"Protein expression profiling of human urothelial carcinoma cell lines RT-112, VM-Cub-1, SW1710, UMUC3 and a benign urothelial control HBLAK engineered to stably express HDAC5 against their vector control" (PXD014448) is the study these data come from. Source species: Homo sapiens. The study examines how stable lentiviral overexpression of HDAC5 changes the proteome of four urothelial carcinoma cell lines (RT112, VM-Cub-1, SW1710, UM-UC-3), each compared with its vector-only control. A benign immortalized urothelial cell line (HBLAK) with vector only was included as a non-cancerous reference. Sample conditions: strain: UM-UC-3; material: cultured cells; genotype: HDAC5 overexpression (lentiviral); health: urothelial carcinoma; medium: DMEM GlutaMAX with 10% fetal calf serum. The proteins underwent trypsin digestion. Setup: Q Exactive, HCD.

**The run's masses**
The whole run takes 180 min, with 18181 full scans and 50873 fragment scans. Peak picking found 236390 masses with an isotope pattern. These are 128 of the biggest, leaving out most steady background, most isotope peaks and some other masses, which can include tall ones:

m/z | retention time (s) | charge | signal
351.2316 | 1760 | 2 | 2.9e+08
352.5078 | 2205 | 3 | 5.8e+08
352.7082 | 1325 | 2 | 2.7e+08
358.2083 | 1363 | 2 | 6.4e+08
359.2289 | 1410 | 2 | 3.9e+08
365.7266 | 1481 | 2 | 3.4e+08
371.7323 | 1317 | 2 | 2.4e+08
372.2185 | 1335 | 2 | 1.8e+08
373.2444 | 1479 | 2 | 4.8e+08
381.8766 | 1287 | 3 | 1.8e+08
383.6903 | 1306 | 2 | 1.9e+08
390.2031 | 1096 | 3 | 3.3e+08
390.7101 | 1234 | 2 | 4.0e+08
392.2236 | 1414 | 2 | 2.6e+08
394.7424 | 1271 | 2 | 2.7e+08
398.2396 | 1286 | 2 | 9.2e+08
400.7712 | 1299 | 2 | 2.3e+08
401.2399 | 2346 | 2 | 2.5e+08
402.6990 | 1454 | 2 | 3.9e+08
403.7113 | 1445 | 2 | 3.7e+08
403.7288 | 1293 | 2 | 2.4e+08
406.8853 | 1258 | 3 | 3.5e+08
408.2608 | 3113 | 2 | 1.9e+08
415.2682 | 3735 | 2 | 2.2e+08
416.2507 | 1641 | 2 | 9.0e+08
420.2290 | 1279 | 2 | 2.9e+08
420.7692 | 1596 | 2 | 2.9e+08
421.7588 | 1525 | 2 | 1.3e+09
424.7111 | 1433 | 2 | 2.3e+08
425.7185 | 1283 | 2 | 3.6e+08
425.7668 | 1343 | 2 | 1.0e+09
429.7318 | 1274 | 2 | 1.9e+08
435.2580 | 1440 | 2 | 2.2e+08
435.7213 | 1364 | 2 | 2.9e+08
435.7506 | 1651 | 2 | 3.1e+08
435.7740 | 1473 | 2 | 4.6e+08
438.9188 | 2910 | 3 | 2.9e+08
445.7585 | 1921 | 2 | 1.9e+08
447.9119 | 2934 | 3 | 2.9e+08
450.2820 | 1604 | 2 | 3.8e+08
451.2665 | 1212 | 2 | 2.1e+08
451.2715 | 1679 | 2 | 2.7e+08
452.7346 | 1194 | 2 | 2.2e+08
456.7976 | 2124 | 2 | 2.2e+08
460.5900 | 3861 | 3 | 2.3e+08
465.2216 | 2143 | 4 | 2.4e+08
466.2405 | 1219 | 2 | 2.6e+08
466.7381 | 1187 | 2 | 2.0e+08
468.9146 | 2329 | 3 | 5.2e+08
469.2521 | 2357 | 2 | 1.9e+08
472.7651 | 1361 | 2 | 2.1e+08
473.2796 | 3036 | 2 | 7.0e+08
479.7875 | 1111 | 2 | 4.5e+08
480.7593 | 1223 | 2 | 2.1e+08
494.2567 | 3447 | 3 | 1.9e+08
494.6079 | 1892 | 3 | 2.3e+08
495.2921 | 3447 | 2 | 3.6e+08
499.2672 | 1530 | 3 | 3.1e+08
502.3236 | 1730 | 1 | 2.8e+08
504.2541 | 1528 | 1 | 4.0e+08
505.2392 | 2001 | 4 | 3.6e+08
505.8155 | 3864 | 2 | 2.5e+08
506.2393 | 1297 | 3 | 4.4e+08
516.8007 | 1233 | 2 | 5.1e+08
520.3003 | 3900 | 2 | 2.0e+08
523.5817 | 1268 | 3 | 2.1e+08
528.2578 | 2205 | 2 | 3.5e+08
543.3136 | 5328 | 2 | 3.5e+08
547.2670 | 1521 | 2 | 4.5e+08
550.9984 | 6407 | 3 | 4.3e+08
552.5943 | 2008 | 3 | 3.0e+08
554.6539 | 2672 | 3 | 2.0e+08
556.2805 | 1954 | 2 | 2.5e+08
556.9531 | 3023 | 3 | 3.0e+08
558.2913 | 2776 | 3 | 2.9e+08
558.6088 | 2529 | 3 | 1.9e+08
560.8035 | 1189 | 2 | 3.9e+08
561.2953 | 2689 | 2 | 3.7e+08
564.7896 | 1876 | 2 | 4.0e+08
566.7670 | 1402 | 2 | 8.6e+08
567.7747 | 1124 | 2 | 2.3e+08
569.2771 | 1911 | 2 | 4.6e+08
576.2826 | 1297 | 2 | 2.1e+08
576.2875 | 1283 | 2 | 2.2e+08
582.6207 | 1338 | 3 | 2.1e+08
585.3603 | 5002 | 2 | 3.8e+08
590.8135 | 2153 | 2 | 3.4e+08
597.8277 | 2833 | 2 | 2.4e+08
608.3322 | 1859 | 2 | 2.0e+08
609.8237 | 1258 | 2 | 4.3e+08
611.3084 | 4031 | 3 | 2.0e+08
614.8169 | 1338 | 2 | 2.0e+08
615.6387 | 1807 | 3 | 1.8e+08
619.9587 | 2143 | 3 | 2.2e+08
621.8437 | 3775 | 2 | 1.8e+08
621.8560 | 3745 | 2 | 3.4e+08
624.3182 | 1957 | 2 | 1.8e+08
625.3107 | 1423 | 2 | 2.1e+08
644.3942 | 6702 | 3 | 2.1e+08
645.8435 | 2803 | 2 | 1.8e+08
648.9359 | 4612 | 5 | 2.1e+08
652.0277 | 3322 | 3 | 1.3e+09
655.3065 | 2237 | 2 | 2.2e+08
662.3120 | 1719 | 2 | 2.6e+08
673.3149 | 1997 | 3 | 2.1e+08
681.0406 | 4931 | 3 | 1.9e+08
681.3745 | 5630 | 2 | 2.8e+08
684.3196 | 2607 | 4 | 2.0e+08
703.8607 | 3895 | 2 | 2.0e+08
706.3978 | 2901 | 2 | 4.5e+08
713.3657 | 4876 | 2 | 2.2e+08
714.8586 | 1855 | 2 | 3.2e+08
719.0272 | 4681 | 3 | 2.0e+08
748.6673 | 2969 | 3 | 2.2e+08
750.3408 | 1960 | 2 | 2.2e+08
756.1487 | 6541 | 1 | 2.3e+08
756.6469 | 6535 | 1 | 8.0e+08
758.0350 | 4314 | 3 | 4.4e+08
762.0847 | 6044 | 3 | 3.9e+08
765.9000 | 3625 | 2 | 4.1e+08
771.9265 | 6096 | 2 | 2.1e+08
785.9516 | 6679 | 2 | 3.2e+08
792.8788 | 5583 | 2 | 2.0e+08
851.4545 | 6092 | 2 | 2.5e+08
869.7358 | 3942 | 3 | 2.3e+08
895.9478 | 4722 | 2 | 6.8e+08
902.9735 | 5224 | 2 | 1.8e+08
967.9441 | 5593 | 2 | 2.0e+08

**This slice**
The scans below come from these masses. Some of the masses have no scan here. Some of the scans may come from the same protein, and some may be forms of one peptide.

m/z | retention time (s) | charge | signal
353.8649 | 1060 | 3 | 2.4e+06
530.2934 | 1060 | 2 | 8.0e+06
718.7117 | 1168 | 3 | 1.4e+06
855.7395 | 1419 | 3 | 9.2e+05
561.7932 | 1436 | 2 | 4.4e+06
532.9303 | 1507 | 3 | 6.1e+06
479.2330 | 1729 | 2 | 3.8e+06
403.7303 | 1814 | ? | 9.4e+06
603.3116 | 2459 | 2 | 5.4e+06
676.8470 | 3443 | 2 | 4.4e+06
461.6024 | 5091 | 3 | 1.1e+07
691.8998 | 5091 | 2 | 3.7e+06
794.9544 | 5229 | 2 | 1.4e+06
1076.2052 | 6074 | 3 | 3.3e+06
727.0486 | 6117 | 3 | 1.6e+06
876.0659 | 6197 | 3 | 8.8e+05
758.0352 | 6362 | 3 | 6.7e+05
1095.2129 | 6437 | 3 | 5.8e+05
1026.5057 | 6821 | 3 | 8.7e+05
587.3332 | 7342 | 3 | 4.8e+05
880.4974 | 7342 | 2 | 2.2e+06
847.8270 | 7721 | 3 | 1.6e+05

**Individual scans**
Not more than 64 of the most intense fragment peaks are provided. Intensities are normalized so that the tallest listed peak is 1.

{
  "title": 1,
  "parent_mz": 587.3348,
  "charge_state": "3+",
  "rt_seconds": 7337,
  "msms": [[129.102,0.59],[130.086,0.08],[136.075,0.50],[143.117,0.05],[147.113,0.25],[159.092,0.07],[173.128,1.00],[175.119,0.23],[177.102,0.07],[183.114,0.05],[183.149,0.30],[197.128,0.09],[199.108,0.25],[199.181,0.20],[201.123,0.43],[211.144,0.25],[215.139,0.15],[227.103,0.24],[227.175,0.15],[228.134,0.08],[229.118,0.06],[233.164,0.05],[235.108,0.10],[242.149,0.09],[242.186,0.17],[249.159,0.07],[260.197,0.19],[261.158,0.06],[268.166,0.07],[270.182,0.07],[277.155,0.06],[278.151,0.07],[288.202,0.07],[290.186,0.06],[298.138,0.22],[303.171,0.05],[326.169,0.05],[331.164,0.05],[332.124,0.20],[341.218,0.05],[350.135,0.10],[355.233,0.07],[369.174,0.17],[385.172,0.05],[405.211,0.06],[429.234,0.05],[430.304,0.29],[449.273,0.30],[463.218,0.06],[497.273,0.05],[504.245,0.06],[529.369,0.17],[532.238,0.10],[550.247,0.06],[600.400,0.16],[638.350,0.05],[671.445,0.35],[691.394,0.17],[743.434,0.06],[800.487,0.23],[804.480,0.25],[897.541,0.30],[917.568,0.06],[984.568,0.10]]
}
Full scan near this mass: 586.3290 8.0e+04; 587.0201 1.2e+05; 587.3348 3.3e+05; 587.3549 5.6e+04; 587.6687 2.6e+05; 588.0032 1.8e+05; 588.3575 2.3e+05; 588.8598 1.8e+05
Explained peaks: {"y1": 147.113, "y2": 260.197, "y4": 430.304, "y5": 529.369, "y6": 600.400, "y7": 671.445, "y8": 800.487, "y9": 897.541, "y9(2+)": 449.273, "y10": 984.568, "b2": 201.123, "b5": 550.247, "y1-H2O": 129.102, "y1-NH3": 130.086, "y2-H2O": 242.186, "b2-H2O": 183.114, "b3-H2O": 298.138, "b4-H2O": 385.172, "b5-H2O": 532.238, "a2": 173.128, "PE-CO internal": 199.108, "LL-CO internal": 199.181, "PE internal": 227.103, "LL internal": 227.175, "AVG internal": 228.134, "LD internal": 229.118, "FL-CO internal": 233.164, "SF internal": 235.108, "AAV internal": 242.149, "FL internal": 261.158, "VGL internal": 270.182, "DSF-H2O internal": 332.124, "AVGL internal": 341.218, "DSF internal": 350.135, "PEAA internal": 369.174, "LDSF internal": 463.218}
Candidate sequences:
#1 SLDSFLLSPEAAVGLLK - 99%

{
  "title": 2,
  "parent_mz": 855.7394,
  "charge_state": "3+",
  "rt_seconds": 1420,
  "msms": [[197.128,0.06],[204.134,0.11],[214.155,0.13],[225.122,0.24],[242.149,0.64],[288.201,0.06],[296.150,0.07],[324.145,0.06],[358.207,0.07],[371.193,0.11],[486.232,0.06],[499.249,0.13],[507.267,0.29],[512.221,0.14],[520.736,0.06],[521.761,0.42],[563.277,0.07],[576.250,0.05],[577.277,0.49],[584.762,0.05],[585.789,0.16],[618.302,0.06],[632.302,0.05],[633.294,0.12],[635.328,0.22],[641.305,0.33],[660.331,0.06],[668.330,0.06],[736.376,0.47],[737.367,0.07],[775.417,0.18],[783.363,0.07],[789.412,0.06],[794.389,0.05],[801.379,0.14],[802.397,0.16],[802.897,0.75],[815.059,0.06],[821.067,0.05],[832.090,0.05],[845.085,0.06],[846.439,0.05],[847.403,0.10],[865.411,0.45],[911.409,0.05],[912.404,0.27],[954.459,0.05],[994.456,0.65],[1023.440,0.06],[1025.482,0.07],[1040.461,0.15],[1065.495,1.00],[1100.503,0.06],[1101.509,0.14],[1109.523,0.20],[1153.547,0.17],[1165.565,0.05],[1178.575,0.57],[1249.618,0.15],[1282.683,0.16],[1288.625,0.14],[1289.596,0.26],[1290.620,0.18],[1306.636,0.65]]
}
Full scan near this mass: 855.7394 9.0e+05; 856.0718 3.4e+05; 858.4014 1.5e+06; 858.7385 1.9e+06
Explained peaks: {"y4": 507.267, "y5": 635.328, "y6": 736.376, "y7": 865.411, "y8": 994.456, "y9": 1065.495, "y10": 1178.575, "y11": 1306.636, "b2": 242.149, "b3": 371.193, "y5-NH3": 618.302, "y7-H2O": 847.403, "y11-H2O": 1288.625, "y11-NH3": 1289.596, "b2-NH3": 225.122, "b7-H2O": 911.409, "b7-NH3": 912.404, "a2": 214.155}
Candidate sequences:
#1 LQEDK[+58.0055]EQMAQQLAEETQGFQR - 70%
#2 another sequence or form - 30%

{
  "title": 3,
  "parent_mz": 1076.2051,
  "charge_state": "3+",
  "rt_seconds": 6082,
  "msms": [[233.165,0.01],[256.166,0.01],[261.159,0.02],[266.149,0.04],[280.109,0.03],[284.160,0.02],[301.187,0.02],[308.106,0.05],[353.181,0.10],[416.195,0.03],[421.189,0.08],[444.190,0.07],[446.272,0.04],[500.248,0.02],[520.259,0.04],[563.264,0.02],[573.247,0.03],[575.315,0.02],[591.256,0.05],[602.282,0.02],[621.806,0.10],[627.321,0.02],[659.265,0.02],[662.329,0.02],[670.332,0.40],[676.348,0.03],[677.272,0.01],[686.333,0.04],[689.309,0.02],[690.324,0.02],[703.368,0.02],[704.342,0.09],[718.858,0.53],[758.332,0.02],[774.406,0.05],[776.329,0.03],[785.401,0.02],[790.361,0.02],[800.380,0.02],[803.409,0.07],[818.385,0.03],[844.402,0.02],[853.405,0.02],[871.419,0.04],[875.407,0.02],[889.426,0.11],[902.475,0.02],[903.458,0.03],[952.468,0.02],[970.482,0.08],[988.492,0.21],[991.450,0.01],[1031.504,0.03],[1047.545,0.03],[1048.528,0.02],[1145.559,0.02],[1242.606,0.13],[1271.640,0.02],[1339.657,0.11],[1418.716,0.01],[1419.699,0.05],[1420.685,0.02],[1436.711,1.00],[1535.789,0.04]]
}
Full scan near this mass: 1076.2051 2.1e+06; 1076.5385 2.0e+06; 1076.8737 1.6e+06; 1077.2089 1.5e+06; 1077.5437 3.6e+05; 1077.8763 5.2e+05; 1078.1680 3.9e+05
Explained peaks: {"y4": 446.272, "y5": 575.315, "y6": 703.368, "y7": 774.406, "y8": 903.458, "y9": 1031.504, "y10": 1145.559, "y11": 1242.606, "y11(2+)": 621.806, "y12": 1339.657, "y12(2+)": 670.332, "y13": 1436.711, "y13(2+)": 718.858, "y14": 1535.789, "y27(2+)": 1420.685, "b9": 818.385, "b10": 889.426, "b11": 988.492, "b14": 1271.640, "y13-H2O": 1418.716, "y13-NH3": 1419.699, "b9-H2O": 800.380, "b10-H2O": 871.419, "b11-H2O": 970.482, "FL-CO internal": 233.165, "FL internal": 261.159, "VPS-H2O internal": 266.149, "C[+57.0215]F-CO internal": 280.109, "VPS internal": 284.160, "C[+57.0215]F internal": 308.106, "C[+57.0215]FL internal": 421.189, "PSVC[+57.0215] internal": 444.190, "VC[+57.0215]FL internal": 520.259, "PSVC[+57.0215]F internal": 591.256, "PSVC[+57.0215]FL internal": 704.342}
Candidate sequences:
#1 VLSSSGSEAAVPSVC[+57.0215]FLVPPPNQEAQEAVTR - 99%

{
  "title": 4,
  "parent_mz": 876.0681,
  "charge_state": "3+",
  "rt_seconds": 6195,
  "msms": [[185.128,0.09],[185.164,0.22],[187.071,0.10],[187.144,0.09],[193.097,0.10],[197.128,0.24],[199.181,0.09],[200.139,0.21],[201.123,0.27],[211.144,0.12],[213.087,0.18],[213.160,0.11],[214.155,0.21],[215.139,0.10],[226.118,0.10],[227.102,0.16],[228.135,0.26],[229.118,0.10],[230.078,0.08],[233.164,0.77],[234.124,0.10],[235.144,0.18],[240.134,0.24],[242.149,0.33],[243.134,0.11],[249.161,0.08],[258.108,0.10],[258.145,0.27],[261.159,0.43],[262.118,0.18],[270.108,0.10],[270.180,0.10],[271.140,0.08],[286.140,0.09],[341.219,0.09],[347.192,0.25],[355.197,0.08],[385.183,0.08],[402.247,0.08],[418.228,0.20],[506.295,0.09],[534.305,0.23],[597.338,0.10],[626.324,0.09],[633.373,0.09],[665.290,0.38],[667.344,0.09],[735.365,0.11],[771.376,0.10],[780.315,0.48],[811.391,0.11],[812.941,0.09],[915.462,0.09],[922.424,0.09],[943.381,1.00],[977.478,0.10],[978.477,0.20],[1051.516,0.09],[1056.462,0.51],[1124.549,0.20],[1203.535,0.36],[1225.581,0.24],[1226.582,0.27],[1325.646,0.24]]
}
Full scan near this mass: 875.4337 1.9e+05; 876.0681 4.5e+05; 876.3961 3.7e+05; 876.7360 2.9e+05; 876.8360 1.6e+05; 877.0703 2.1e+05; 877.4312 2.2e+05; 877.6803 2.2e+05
Explained peaks: {"y3": 347.192, "y4": 418.228, "y6": 665.290, "y7": 780.315, "y8": 943.381, "y9": 1056.462, "y10": 1203.535, "b2": 261.159, "y2-H2O": 258.145, "a2": 233.164}
Candidate sequences:
#1 FLATSIASSDDDSLFIYDC[+57.0215]SAAEK - 90%

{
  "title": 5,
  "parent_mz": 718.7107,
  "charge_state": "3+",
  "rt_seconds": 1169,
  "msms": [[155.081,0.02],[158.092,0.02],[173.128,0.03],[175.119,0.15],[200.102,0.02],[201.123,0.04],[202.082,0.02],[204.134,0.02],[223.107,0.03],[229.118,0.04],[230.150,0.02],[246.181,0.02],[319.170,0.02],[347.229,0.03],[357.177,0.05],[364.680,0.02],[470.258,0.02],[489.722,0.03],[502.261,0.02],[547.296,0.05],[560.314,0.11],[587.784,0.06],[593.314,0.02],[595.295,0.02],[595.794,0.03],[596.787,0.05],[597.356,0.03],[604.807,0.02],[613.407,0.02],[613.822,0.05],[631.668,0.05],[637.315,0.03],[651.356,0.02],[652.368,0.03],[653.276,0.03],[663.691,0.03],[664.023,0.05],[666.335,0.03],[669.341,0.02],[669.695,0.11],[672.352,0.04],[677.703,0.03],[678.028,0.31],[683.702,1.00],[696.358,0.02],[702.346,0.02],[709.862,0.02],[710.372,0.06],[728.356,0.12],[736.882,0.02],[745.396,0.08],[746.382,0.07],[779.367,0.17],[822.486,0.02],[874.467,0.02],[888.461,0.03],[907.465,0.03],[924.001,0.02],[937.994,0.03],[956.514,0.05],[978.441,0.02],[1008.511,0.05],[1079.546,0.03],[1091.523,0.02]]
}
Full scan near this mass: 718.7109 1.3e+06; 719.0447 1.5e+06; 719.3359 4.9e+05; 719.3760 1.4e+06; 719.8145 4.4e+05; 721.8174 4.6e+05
Explained peaks: {"y1": 175.119, "y5": 560.314, "y7": 746.382, "y9": 956.514, "b7(2+)": 470.258, "y1-NH3": 158.092, "b11-NH3(2+)": 696.358}
Candidate sequences:
#1 RRQEQIQAM[+57.0215]PLADSQAVR - 35%
#2 another sequence or form - 65%

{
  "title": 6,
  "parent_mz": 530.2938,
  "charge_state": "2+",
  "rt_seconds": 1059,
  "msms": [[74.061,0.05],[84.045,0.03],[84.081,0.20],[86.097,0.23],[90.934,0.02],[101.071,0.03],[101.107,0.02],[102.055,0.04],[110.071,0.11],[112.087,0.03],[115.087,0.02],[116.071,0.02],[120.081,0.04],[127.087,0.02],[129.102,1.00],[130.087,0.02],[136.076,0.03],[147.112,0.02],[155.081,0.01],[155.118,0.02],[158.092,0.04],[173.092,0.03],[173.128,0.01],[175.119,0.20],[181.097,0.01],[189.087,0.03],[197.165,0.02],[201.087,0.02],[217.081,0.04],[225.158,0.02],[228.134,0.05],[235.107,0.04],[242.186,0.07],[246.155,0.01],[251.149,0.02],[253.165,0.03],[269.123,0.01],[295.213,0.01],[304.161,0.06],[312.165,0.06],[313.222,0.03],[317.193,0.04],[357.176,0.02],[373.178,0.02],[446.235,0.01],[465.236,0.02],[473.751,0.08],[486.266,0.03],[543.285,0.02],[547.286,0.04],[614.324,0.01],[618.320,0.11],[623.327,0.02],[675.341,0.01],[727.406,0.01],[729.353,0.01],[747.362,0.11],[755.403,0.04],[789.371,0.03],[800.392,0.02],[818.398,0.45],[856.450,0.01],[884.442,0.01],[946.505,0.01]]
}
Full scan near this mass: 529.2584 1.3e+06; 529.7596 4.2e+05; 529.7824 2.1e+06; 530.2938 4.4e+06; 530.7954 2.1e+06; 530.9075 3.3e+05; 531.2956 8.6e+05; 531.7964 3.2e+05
Explained peaks: {"y1": 175.119, "y2": 246.155, "y3": 317.193, "y4": 446.235, "y5": 547.286, "y6": 618.320, "y7": 747.362, "y8": 818.398, "y9(2+)": 473.751, "b2": 242.186, "b3": 313.222, "y1-NH3": 158.092, "y7-H2O": 729.353, "y8-H2O": 800.392, "y9-NH3(2+)": 465.236, "b2-NH3": 225.158, "b3-H2O": 295.213, "immonium T": 74.061, "immonium E-H2O": 84.045, "immonium K-NH3": 84.081, "immonium L/I": 86.097, "immonium K": 101.107, "immonium E": 102.055, "immonium R-NH3": 112.087}
Candidate sequences:
#1 LKAEATEAAR - 99%

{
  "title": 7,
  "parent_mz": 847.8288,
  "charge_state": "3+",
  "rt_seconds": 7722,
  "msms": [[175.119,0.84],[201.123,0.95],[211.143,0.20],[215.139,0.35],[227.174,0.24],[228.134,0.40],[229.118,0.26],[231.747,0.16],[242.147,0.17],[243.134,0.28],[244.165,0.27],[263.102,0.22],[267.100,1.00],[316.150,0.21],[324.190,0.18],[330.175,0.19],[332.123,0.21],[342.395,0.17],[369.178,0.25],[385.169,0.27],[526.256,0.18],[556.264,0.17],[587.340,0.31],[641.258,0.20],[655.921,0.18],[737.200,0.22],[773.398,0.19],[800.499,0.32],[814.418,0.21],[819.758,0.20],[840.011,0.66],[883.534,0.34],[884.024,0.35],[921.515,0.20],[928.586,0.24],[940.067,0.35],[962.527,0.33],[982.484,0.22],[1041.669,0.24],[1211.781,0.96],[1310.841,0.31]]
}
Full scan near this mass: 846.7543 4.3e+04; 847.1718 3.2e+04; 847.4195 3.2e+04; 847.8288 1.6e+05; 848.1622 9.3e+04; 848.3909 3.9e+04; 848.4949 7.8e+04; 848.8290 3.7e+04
Against scan 1, this peptide measures about 781.48 Da heavier. The peaks in common include scan 1's b2. Moved by the same mass, divided by the ion's charge: scan 1's y1 to 928.586 (y9 here), y2 to 1041.669 (y10 here), y4 to 1211.781 (y12 here), y5 to 1310.841 (y13 here), y9(2+) to 840.011 (y17(2+) here).
Explained peaks: {"y1": 175.119, "y8": 800.499, "y9": 928.586, "y10": 1041.669, "y12": 1211.781, "y13": 1310.841, "y13(2+)": 655.921, "y17(2+)": 840.011, "y18(2+)": 883.534, "y19(2+)": 940.067, "b2": 201.123, "b3": 316.150, "b4-H2O": 385.169, "LL internal": 227.174, "AVG internal": 228.134, "LD internal": 229.118, "AAV internal": 242.147, "PEAA internal": 369.178}
Candidate sequences:
#1 SLDSFLLSPEAAVGLLKGTALVLAR - 90%

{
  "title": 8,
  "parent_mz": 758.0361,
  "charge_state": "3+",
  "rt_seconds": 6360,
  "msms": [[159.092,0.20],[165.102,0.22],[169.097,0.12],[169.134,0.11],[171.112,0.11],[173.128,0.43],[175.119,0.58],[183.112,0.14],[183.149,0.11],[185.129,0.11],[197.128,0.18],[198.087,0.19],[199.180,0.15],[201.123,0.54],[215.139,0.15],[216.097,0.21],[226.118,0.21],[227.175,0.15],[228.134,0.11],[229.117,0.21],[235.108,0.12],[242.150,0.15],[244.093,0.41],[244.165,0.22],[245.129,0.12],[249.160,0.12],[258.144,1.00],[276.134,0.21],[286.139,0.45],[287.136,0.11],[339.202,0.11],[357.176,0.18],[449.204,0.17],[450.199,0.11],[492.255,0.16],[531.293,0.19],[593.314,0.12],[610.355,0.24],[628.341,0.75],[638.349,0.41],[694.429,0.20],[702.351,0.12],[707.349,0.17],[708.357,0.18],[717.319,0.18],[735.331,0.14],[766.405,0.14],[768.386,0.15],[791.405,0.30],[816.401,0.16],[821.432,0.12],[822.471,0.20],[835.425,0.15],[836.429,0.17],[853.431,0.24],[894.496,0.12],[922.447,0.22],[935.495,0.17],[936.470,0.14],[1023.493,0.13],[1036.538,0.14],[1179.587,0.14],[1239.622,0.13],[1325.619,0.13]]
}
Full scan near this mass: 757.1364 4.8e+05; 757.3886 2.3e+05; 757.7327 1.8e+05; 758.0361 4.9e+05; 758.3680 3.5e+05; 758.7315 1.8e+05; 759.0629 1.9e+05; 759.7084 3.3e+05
Explained peaks: {"y1": 175.119, "y5": 531.293, "y6": 628.341, "y7": 791.405, "y8": 922.447, "y9": 1023.493, "y13": 1325.619, "b2": 286.139, "b3": 449.204, "b6": 735.331, "b6-H2O": 717.319, "a2": 258.144, "GGT-H2O internal": 198.087, "GGT internal": 216.097, "GIA internal": 242.150, "ANT internal": 287.136, "PGIA internal": 339.202, "GIAD internal": 357.176, "YANT internal": 450.199}
Candidate sequences:
#1 [+57.0215]-DLYANTVLSGGTTMYPGIADR - 70%
#2 another sequence or form - 30%

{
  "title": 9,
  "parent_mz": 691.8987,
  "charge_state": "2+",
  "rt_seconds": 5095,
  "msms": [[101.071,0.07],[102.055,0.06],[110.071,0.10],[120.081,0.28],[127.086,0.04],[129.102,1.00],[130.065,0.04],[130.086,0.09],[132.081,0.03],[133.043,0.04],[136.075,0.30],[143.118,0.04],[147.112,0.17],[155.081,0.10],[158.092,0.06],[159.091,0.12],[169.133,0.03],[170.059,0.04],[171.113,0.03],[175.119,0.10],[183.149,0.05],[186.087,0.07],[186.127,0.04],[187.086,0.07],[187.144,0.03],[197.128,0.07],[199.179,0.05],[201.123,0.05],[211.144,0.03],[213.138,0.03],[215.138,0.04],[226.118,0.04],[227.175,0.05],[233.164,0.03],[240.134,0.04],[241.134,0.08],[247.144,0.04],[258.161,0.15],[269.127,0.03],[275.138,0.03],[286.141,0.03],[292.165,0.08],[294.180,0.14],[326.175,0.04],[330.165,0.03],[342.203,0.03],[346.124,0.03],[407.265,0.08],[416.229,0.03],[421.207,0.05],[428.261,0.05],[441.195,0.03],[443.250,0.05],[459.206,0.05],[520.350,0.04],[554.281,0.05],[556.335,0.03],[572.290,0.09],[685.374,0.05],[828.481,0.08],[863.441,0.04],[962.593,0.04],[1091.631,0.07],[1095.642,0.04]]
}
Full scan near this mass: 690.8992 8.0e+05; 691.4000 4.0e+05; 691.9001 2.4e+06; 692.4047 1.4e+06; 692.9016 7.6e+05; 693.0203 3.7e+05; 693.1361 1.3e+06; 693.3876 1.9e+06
Explained peaks: {"y1": 147.112, "y2": 294.180, "y3": 407.265, "y4": 520.350, "y8": 962.593, "y9": 1091.631, "b2": 292.165, "b3": 421.207, "b7": 863.441, "y1-H2O": 129.102, "y1-NH3": 130.086, "b2-NH3": 275.138, "TDL internal": 330.165, "DLL internal": 342.203, "ETD internal": 346.124, "TDLL internal": 443.250, "ETDL internal": 459.206, "immonium E": 102.055, "immonium F": 120.081, "immonium Y": 136.075}
Candidate sequences:
#1 YKETDLLILFK - 99%

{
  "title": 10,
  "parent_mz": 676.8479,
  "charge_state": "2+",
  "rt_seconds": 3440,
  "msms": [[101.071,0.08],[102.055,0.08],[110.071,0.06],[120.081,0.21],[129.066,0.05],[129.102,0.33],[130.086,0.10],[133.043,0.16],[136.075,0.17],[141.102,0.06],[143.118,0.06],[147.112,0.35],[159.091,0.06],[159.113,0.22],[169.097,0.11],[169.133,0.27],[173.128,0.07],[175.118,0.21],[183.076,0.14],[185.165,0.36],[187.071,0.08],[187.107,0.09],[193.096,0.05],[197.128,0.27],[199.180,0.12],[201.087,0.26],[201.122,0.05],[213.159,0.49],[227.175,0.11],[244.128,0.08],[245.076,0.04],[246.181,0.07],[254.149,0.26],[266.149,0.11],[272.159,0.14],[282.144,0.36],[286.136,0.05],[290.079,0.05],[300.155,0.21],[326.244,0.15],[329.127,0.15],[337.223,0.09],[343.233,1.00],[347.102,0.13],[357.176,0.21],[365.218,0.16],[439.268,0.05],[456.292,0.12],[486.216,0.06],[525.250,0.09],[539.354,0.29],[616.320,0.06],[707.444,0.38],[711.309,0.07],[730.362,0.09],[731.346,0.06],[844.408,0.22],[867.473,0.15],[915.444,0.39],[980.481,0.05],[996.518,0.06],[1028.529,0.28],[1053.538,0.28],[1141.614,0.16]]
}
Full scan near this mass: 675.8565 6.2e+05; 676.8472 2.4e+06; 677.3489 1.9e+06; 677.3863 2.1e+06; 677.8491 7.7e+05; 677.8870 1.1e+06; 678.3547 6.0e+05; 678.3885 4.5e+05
Explained peaks: {"y1": 147.112, "y2": 246.181, "y3": 343.233, "y5": 539.354, "y7": 707.444, "y8": 867.473, "y9": 996.518, "y10": 1053.538, "b2": 201.087, "b3": 300.155, "b4": 357.176, "b5": 486.216, "y1-H2O": 129.102, "y1-NH3": 130.086, "b2-H2O": 183.076, "b3-H2O": 282.144, "a3": 272.159, "SVG internal": 244.128, "PAP internal": 266.149, "C[+57.0215]PA internal": 329.127, "GEC[+57.0215] internal": 347.102, "PAPV internal": 365.218, "immonium E": 102.055, "immonium C(cam)": 133.043}
Candidate sequences:
#1 [+42.0106]-ASVGEC[+57.0215]PAPVPVK - 99%
Another precursor seems to contribute: LVILANNC[+57.0215]PALR (2+, m/z 677.39): y1 175.118, b2 213.159, b3 326.244, y4 456.292, y5 616.320, y6 730.362, y7 844.408, y8 915.444, y9 1028.529, y10 1141.614

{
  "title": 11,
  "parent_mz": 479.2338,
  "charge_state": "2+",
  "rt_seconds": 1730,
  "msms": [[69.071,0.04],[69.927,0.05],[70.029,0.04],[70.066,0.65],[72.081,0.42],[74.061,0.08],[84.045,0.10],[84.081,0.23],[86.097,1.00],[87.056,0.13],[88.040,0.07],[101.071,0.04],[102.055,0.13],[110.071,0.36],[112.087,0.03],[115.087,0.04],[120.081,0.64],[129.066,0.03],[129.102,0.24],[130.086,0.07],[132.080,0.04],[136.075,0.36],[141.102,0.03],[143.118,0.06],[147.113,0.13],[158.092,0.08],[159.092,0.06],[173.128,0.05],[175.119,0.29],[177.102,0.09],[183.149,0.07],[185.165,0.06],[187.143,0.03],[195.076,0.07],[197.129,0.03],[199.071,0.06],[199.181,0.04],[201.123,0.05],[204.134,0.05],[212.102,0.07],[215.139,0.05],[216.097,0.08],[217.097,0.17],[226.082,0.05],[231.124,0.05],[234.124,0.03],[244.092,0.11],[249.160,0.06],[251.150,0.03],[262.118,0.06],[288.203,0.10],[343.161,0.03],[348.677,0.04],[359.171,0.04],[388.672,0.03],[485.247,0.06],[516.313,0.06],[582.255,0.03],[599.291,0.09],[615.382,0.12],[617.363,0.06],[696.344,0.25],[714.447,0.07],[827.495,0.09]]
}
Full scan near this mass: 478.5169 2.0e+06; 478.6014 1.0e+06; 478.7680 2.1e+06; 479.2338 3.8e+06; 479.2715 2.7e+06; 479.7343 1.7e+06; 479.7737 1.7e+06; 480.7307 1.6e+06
Explained peaks: {"y1": 175.119, "y3": 485.247, "y4": 599.291, "y5": 696.344, "y5(2+)": 348.677, "b2": 262.118, "b3": 359.171, "y1-NH3": 158.092, "a2": 234.124, "immonium P": 70.066, "immonium N": 87.056, "immonium R-NH3": 112.087, "immonium F": 120.081, "immonium Y": 136.075}
Candidate sequences:
#1 FNPNFYR - 98%

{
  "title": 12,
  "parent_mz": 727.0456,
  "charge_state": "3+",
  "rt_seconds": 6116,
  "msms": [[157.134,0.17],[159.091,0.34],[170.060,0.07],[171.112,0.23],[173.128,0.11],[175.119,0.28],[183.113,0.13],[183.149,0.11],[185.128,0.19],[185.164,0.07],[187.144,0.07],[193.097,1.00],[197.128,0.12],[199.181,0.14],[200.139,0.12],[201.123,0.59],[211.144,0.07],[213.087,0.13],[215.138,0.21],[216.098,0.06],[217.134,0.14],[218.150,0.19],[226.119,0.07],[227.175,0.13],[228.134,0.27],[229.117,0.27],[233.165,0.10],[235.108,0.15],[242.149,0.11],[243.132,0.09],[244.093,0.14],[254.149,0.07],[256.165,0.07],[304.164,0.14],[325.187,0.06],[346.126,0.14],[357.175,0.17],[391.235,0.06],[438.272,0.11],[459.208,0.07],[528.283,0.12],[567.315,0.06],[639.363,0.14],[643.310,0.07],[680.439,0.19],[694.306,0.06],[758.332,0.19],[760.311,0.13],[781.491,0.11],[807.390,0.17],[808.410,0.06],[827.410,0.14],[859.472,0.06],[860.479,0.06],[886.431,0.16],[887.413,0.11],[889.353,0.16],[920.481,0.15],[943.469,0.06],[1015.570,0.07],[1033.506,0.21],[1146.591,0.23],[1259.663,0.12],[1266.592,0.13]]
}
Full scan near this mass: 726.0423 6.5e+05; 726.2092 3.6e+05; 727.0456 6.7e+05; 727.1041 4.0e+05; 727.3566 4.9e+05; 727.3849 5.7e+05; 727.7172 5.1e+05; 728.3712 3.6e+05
Explained peaks: {"y2": 218.150, "y3(2+)": 183.113, "y4": 528.283, "y5": 643.310, "y6": 758.332, "y7": 886.431, "y8": 1033.506, "y9": 1146.591, "y10": 1259.663, "b5": 694.306, "b6": 807.390, "b7": 920.481, "y2-H2O": 200.139, "y2-NH3": 201.123, "a1": 193.097, "ETD internal": 346.126, "ETDL internal": 459.208}
Candidate sequences:
#1 [+57.0215]-YKETDLLILFKDDYFAK - 70%
#2 another sequence or form - 30%

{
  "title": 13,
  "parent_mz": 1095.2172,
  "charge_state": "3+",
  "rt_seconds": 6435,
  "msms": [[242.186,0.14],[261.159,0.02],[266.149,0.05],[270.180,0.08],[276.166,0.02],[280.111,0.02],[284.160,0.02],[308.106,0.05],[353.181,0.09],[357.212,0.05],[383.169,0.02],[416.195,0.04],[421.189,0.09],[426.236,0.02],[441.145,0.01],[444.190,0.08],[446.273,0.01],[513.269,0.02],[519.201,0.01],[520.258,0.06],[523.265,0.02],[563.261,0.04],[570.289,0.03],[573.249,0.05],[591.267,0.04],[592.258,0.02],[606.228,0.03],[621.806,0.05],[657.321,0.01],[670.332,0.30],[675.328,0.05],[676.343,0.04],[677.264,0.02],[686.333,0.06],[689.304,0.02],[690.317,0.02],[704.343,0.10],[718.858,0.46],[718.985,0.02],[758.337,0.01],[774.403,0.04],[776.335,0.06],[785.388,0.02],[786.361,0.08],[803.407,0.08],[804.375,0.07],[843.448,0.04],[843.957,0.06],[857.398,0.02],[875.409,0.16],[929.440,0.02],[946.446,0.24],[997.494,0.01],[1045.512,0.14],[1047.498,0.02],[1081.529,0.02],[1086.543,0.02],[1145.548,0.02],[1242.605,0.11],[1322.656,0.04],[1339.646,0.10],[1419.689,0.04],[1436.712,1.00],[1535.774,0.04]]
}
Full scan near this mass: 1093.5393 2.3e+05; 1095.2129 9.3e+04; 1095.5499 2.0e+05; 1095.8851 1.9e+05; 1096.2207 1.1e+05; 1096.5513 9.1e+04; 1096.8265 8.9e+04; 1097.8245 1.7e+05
Compared with scan 3, the neutral mass is about 57.04 Da heavier. Recurring here: that scan's y10, y11, y11(2+), y12, y12(2+), y13, y13(2+) and y14. Shifted by that mass: that scan's b9 to 875.409, b10 to 946.446, b11 to 1045.512.
Explained peaks: {"y2": 276.166, "y4": 446.273, "y7": 774.403, "y10": 1145.548, "y11": 1242.605, "y11(2+)": 621.806, "y12": 1339.646, "y12(2+)": 670.332, "y13": 1436.712, "y13(2+)": 718.858, "y14": 1535.774, "b2": 270.180, "b3": 357.212, "b7": 675.328, "b8": 804.375, "b9": 875.409, "b10": 946.446, "b11": 1045.512, "y13-NH3": 1419.689, "b4-H2O": 426.236, "b5-H2O": 513.269, "b6-H2O": 570.289, "b7-H2O": 657.321, "b8-H2O": 786.361, "b9-H2O": 857.398, "a2": 242.186, "FL internal": 261.159, "VPS-H2O internal": 266.149, "C[+57.0215]F-CO internal": 280.111, "VPS internal": 284.160, "C[+57.0215]F internal": 308.106, "C[+57.0215]FL internal": 421.189, "PSVC[+57.0215] internal": 444.190, "VC[+57.0215]FL internal": 520.258, "PSVC[+57.0215]FL internal": 704.343}
Candidate sequences:
#1 [+57.0215]-VLSSSGSEAAVPSVC[+57.0215]FLVPPPNQEAQEAVTR - 75%
#2 another sequence or form - 25%

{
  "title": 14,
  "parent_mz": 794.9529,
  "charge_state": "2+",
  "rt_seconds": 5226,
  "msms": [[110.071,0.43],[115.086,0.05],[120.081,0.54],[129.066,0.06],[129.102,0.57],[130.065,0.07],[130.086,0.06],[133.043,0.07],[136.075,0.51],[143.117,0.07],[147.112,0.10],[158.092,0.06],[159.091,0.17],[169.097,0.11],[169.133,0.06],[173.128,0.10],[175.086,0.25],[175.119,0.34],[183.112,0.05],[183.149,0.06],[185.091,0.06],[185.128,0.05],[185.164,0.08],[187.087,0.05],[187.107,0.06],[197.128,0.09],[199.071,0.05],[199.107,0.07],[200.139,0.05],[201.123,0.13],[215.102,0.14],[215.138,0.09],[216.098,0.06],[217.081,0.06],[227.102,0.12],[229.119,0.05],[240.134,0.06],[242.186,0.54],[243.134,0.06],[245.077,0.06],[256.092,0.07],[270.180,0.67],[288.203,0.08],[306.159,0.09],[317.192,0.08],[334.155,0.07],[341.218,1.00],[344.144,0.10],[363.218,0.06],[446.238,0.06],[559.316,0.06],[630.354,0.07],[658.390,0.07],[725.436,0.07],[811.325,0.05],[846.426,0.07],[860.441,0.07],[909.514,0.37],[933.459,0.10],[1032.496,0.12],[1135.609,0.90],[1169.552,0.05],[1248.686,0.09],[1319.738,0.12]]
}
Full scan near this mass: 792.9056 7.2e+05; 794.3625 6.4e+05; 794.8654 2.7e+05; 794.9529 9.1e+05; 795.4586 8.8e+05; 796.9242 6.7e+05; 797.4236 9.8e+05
Explained peaks: {"y1": 175.119, "y2": 288.203, "y7": 725.436, "y7(2+)": 363.218, "y9": 909.514, "y11": 1135.609, "y12": 1248.686, "y13": 1319.738, "b2": 270.180, "b3": 341.218, "y1-NH3": 158.092, "a1": 129.102, "a2": 242.186, "PA internal": 169.097, "PS internal": 185.091, "LA internal": 185.128, "TL-H2O internal": 197.128, "PT internal": 199.107, "TL internal": 215.138, "PE internal": 227.102, "PAA internal": 240.134}
Candidate sequences:
#1 [+57.0215]-VLALPEPSPAAPTLR - 60%
#2 another sequence or form - 40%

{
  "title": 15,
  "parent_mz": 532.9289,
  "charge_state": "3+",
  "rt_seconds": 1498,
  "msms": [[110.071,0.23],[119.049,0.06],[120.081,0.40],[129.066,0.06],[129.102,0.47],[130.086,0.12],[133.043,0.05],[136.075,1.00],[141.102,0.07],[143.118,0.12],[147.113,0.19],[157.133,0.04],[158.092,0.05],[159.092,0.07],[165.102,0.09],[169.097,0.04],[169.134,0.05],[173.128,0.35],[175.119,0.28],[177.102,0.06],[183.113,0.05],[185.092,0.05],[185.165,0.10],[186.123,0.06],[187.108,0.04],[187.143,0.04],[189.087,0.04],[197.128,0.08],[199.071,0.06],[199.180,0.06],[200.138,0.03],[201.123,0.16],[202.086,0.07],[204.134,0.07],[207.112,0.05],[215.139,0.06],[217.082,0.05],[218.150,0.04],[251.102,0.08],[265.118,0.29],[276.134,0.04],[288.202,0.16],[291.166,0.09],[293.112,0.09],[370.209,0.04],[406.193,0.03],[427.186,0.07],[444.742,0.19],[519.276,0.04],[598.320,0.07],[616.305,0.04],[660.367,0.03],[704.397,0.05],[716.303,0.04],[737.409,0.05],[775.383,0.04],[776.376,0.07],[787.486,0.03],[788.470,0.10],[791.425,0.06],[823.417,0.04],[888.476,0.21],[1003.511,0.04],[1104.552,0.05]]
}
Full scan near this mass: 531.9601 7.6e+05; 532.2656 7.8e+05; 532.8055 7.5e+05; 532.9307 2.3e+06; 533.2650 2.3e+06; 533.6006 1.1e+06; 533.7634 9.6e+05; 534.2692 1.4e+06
Explained peaks: {"y1": 147.113, "y2": 204.134, "y3": 291.166, "y4": 406.193, "y5": 519.276, "y6": 704.397, "y7": 791.425, "y8": 888.476, "y8(2+)": 444.742, "y9": 1003.511, "y10": 1104.552, "b2": 293.112, "y1-H2O": 129.102, "y1-NH3": 130.086, "y2-H2O": 186.123, "y2-NH3": 187.108, "a2": 265.118, "PSK[+57.0215] internal": 370.209, "PSK[+57.0215]LD internal": 598.320, "immonium Y": 136.075}
Candidate sequences:
#1 YESLTDPSK[+57.0215]LDSGK - 90%

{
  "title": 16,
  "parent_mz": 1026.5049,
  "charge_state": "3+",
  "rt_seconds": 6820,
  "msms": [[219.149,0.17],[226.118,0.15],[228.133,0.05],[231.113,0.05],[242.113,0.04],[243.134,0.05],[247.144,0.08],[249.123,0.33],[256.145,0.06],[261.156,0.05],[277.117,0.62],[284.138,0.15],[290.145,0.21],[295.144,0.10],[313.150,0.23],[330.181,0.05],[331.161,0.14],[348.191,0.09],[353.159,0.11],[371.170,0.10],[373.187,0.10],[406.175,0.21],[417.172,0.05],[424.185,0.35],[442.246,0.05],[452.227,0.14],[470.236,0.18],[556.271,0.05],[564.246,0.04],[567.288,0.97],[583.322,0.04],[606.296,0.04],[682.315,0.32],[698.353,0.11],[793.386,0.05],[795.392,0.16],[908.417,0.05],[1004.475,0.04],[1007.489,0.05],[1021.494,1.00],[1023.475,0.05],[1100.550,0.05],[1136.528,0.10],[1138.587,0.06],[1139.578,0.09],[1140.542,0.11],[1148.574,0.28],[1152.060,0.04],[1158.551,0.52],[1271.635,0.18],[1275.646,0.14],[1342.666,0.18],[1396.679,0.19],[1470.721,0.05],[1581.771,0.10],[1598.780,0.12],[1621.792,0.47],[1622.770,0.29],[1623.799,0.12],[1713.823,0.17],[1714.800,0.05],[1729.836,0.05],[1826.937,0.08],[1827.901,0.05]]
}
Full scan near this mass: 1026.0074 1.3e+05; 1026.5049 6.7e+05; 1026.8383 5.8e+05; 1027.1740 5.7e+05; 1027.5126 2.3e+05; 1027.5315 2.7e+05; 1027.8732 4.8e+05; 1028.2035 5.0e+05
Explained peaks: {"y5": 567.288, "y6": 682.315, "y7": 795.392, "y9": 1021.494, "y10": 1158.551, "y11": 1271.635, "y12": 1342.666, "y13": 1470.721, "y14": 1598.780, "y15": 1713.823, "y20(2+)": 1148.574, "b2": 277.117, "b3": 424.185, "y9-NH3": 1004.475, "y10-H2O": 1140.542, "y14-NH3": 1581.771, "y20-H2O(2+)": 1139.578, "b3-H2O": 406.175, "b5-H2O": 606.296, "a2": 249.123, "FV-CO internal": 219.149, "EL internal": 243.134, "FV internal": 247.144, "PW-CO internal": 256.145, "PW internal": 284.138, "FF internal": 295.144, "FVT-H2O internal": 330.181, "FVT internal": 348.191, "PWS-H2O internal": 353.159, "PWS internal": 371.170, "WSV internal": 373.187, "PWSV internal": 470.236, "PWSVI internal": 583.322, "PWSVID internal": 698.353}
Candidate sequences:
#1 EFFVTSAPWSVIDQQAIHPELN[+0.9840]GATYR - 99%

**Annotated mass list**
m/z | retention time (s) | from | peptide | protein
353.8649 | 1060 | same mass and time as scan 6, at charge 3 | LKAEATEAAR | PLEC
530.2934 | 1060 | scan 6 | LKAEATEAAR | PLEC
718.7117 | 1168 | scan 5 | RRQEQIQAM[+57.0215]PLADSQAVR (only a guess) | PLEC, if the peptide is right
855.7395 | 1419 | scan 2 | LQEDK[+58.0055]EQMAQQLAEETQGFQR (uncertain) | PLEC, if the peptide is right
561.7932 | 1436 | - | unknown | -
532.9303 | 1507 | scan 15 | YESLTDPSK[+57.0215]LDSGK | HSP90AB1 (or a close relative)
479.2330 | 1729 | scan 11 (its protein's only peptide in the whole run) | FNPNFYR | UBE2Z (rests on one peptide)
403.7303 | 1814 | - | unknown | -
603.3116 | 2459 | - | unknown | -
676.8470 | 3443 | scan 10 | [+42.0106]-ASVGEC[+57.0215]PAPVPVK | ATP5MF
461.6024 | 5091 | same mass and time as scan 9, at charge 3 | YKETDLLILFK | SSB
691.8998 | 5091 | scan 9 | YKETDLLILFK | SSB
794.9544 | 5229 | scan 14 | [+57.0215]-VLALPEPSPAAPTLR (uncertain) | PLEC, if the peptide is right
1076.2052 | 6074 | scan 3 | VLSSSGSEAAVPSVC[+57.0215]FLVPPPNQEAQEAVTR | PLEC
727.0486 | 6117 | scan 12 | [+57.0215]-YKETDLLILFKDDYFAK (uncertain) | SSB, if the peptide is right
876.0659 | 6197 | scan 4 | FLATSIASSDDDSLFIYDC[+57.0215]SAAEK | WDR4
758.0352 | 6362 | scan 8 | [+57.0215]-DLYANTVLSGGTTMYPGIADR (uncertain) | ACTG1 (or a close relative), if the peptide is right
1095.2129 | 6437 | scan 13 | [+57.0215]-VLSSSGSEAAVPSVC[+57.0215]FLVPPPNQEAQEAVTR (uncertain) | PLEC, if the peptide is right
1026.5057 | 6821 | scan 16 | EFFVTSAPWSVIDQQAIHPELN[+0.9840]GATYR | CTBP2
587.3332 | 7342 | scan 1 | SLDSFLLSPEAAVGLLK | TNPO3
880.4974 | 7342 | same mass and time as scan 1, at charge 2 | SLDSFLLSPEAAVGLLK | TNPO3
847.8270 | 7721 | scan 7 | SLDSFLLSPEAAVGLLKGTALVLAR | TNPO3

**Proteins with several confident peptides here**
- Scans 1 and 7: 2 peptides of Transportin-3 (TNPO3, Q9Y5L0). These scans cover residues 547-571 of its 923 residues.
- Scans 3 and 6: 2 peptides of Plectin (PLEC, Q15149). These scans cover residues 978-1008 and 2349-2358 of its 4684 residues. Scans 2, 5, 13 and 14 may belong here too.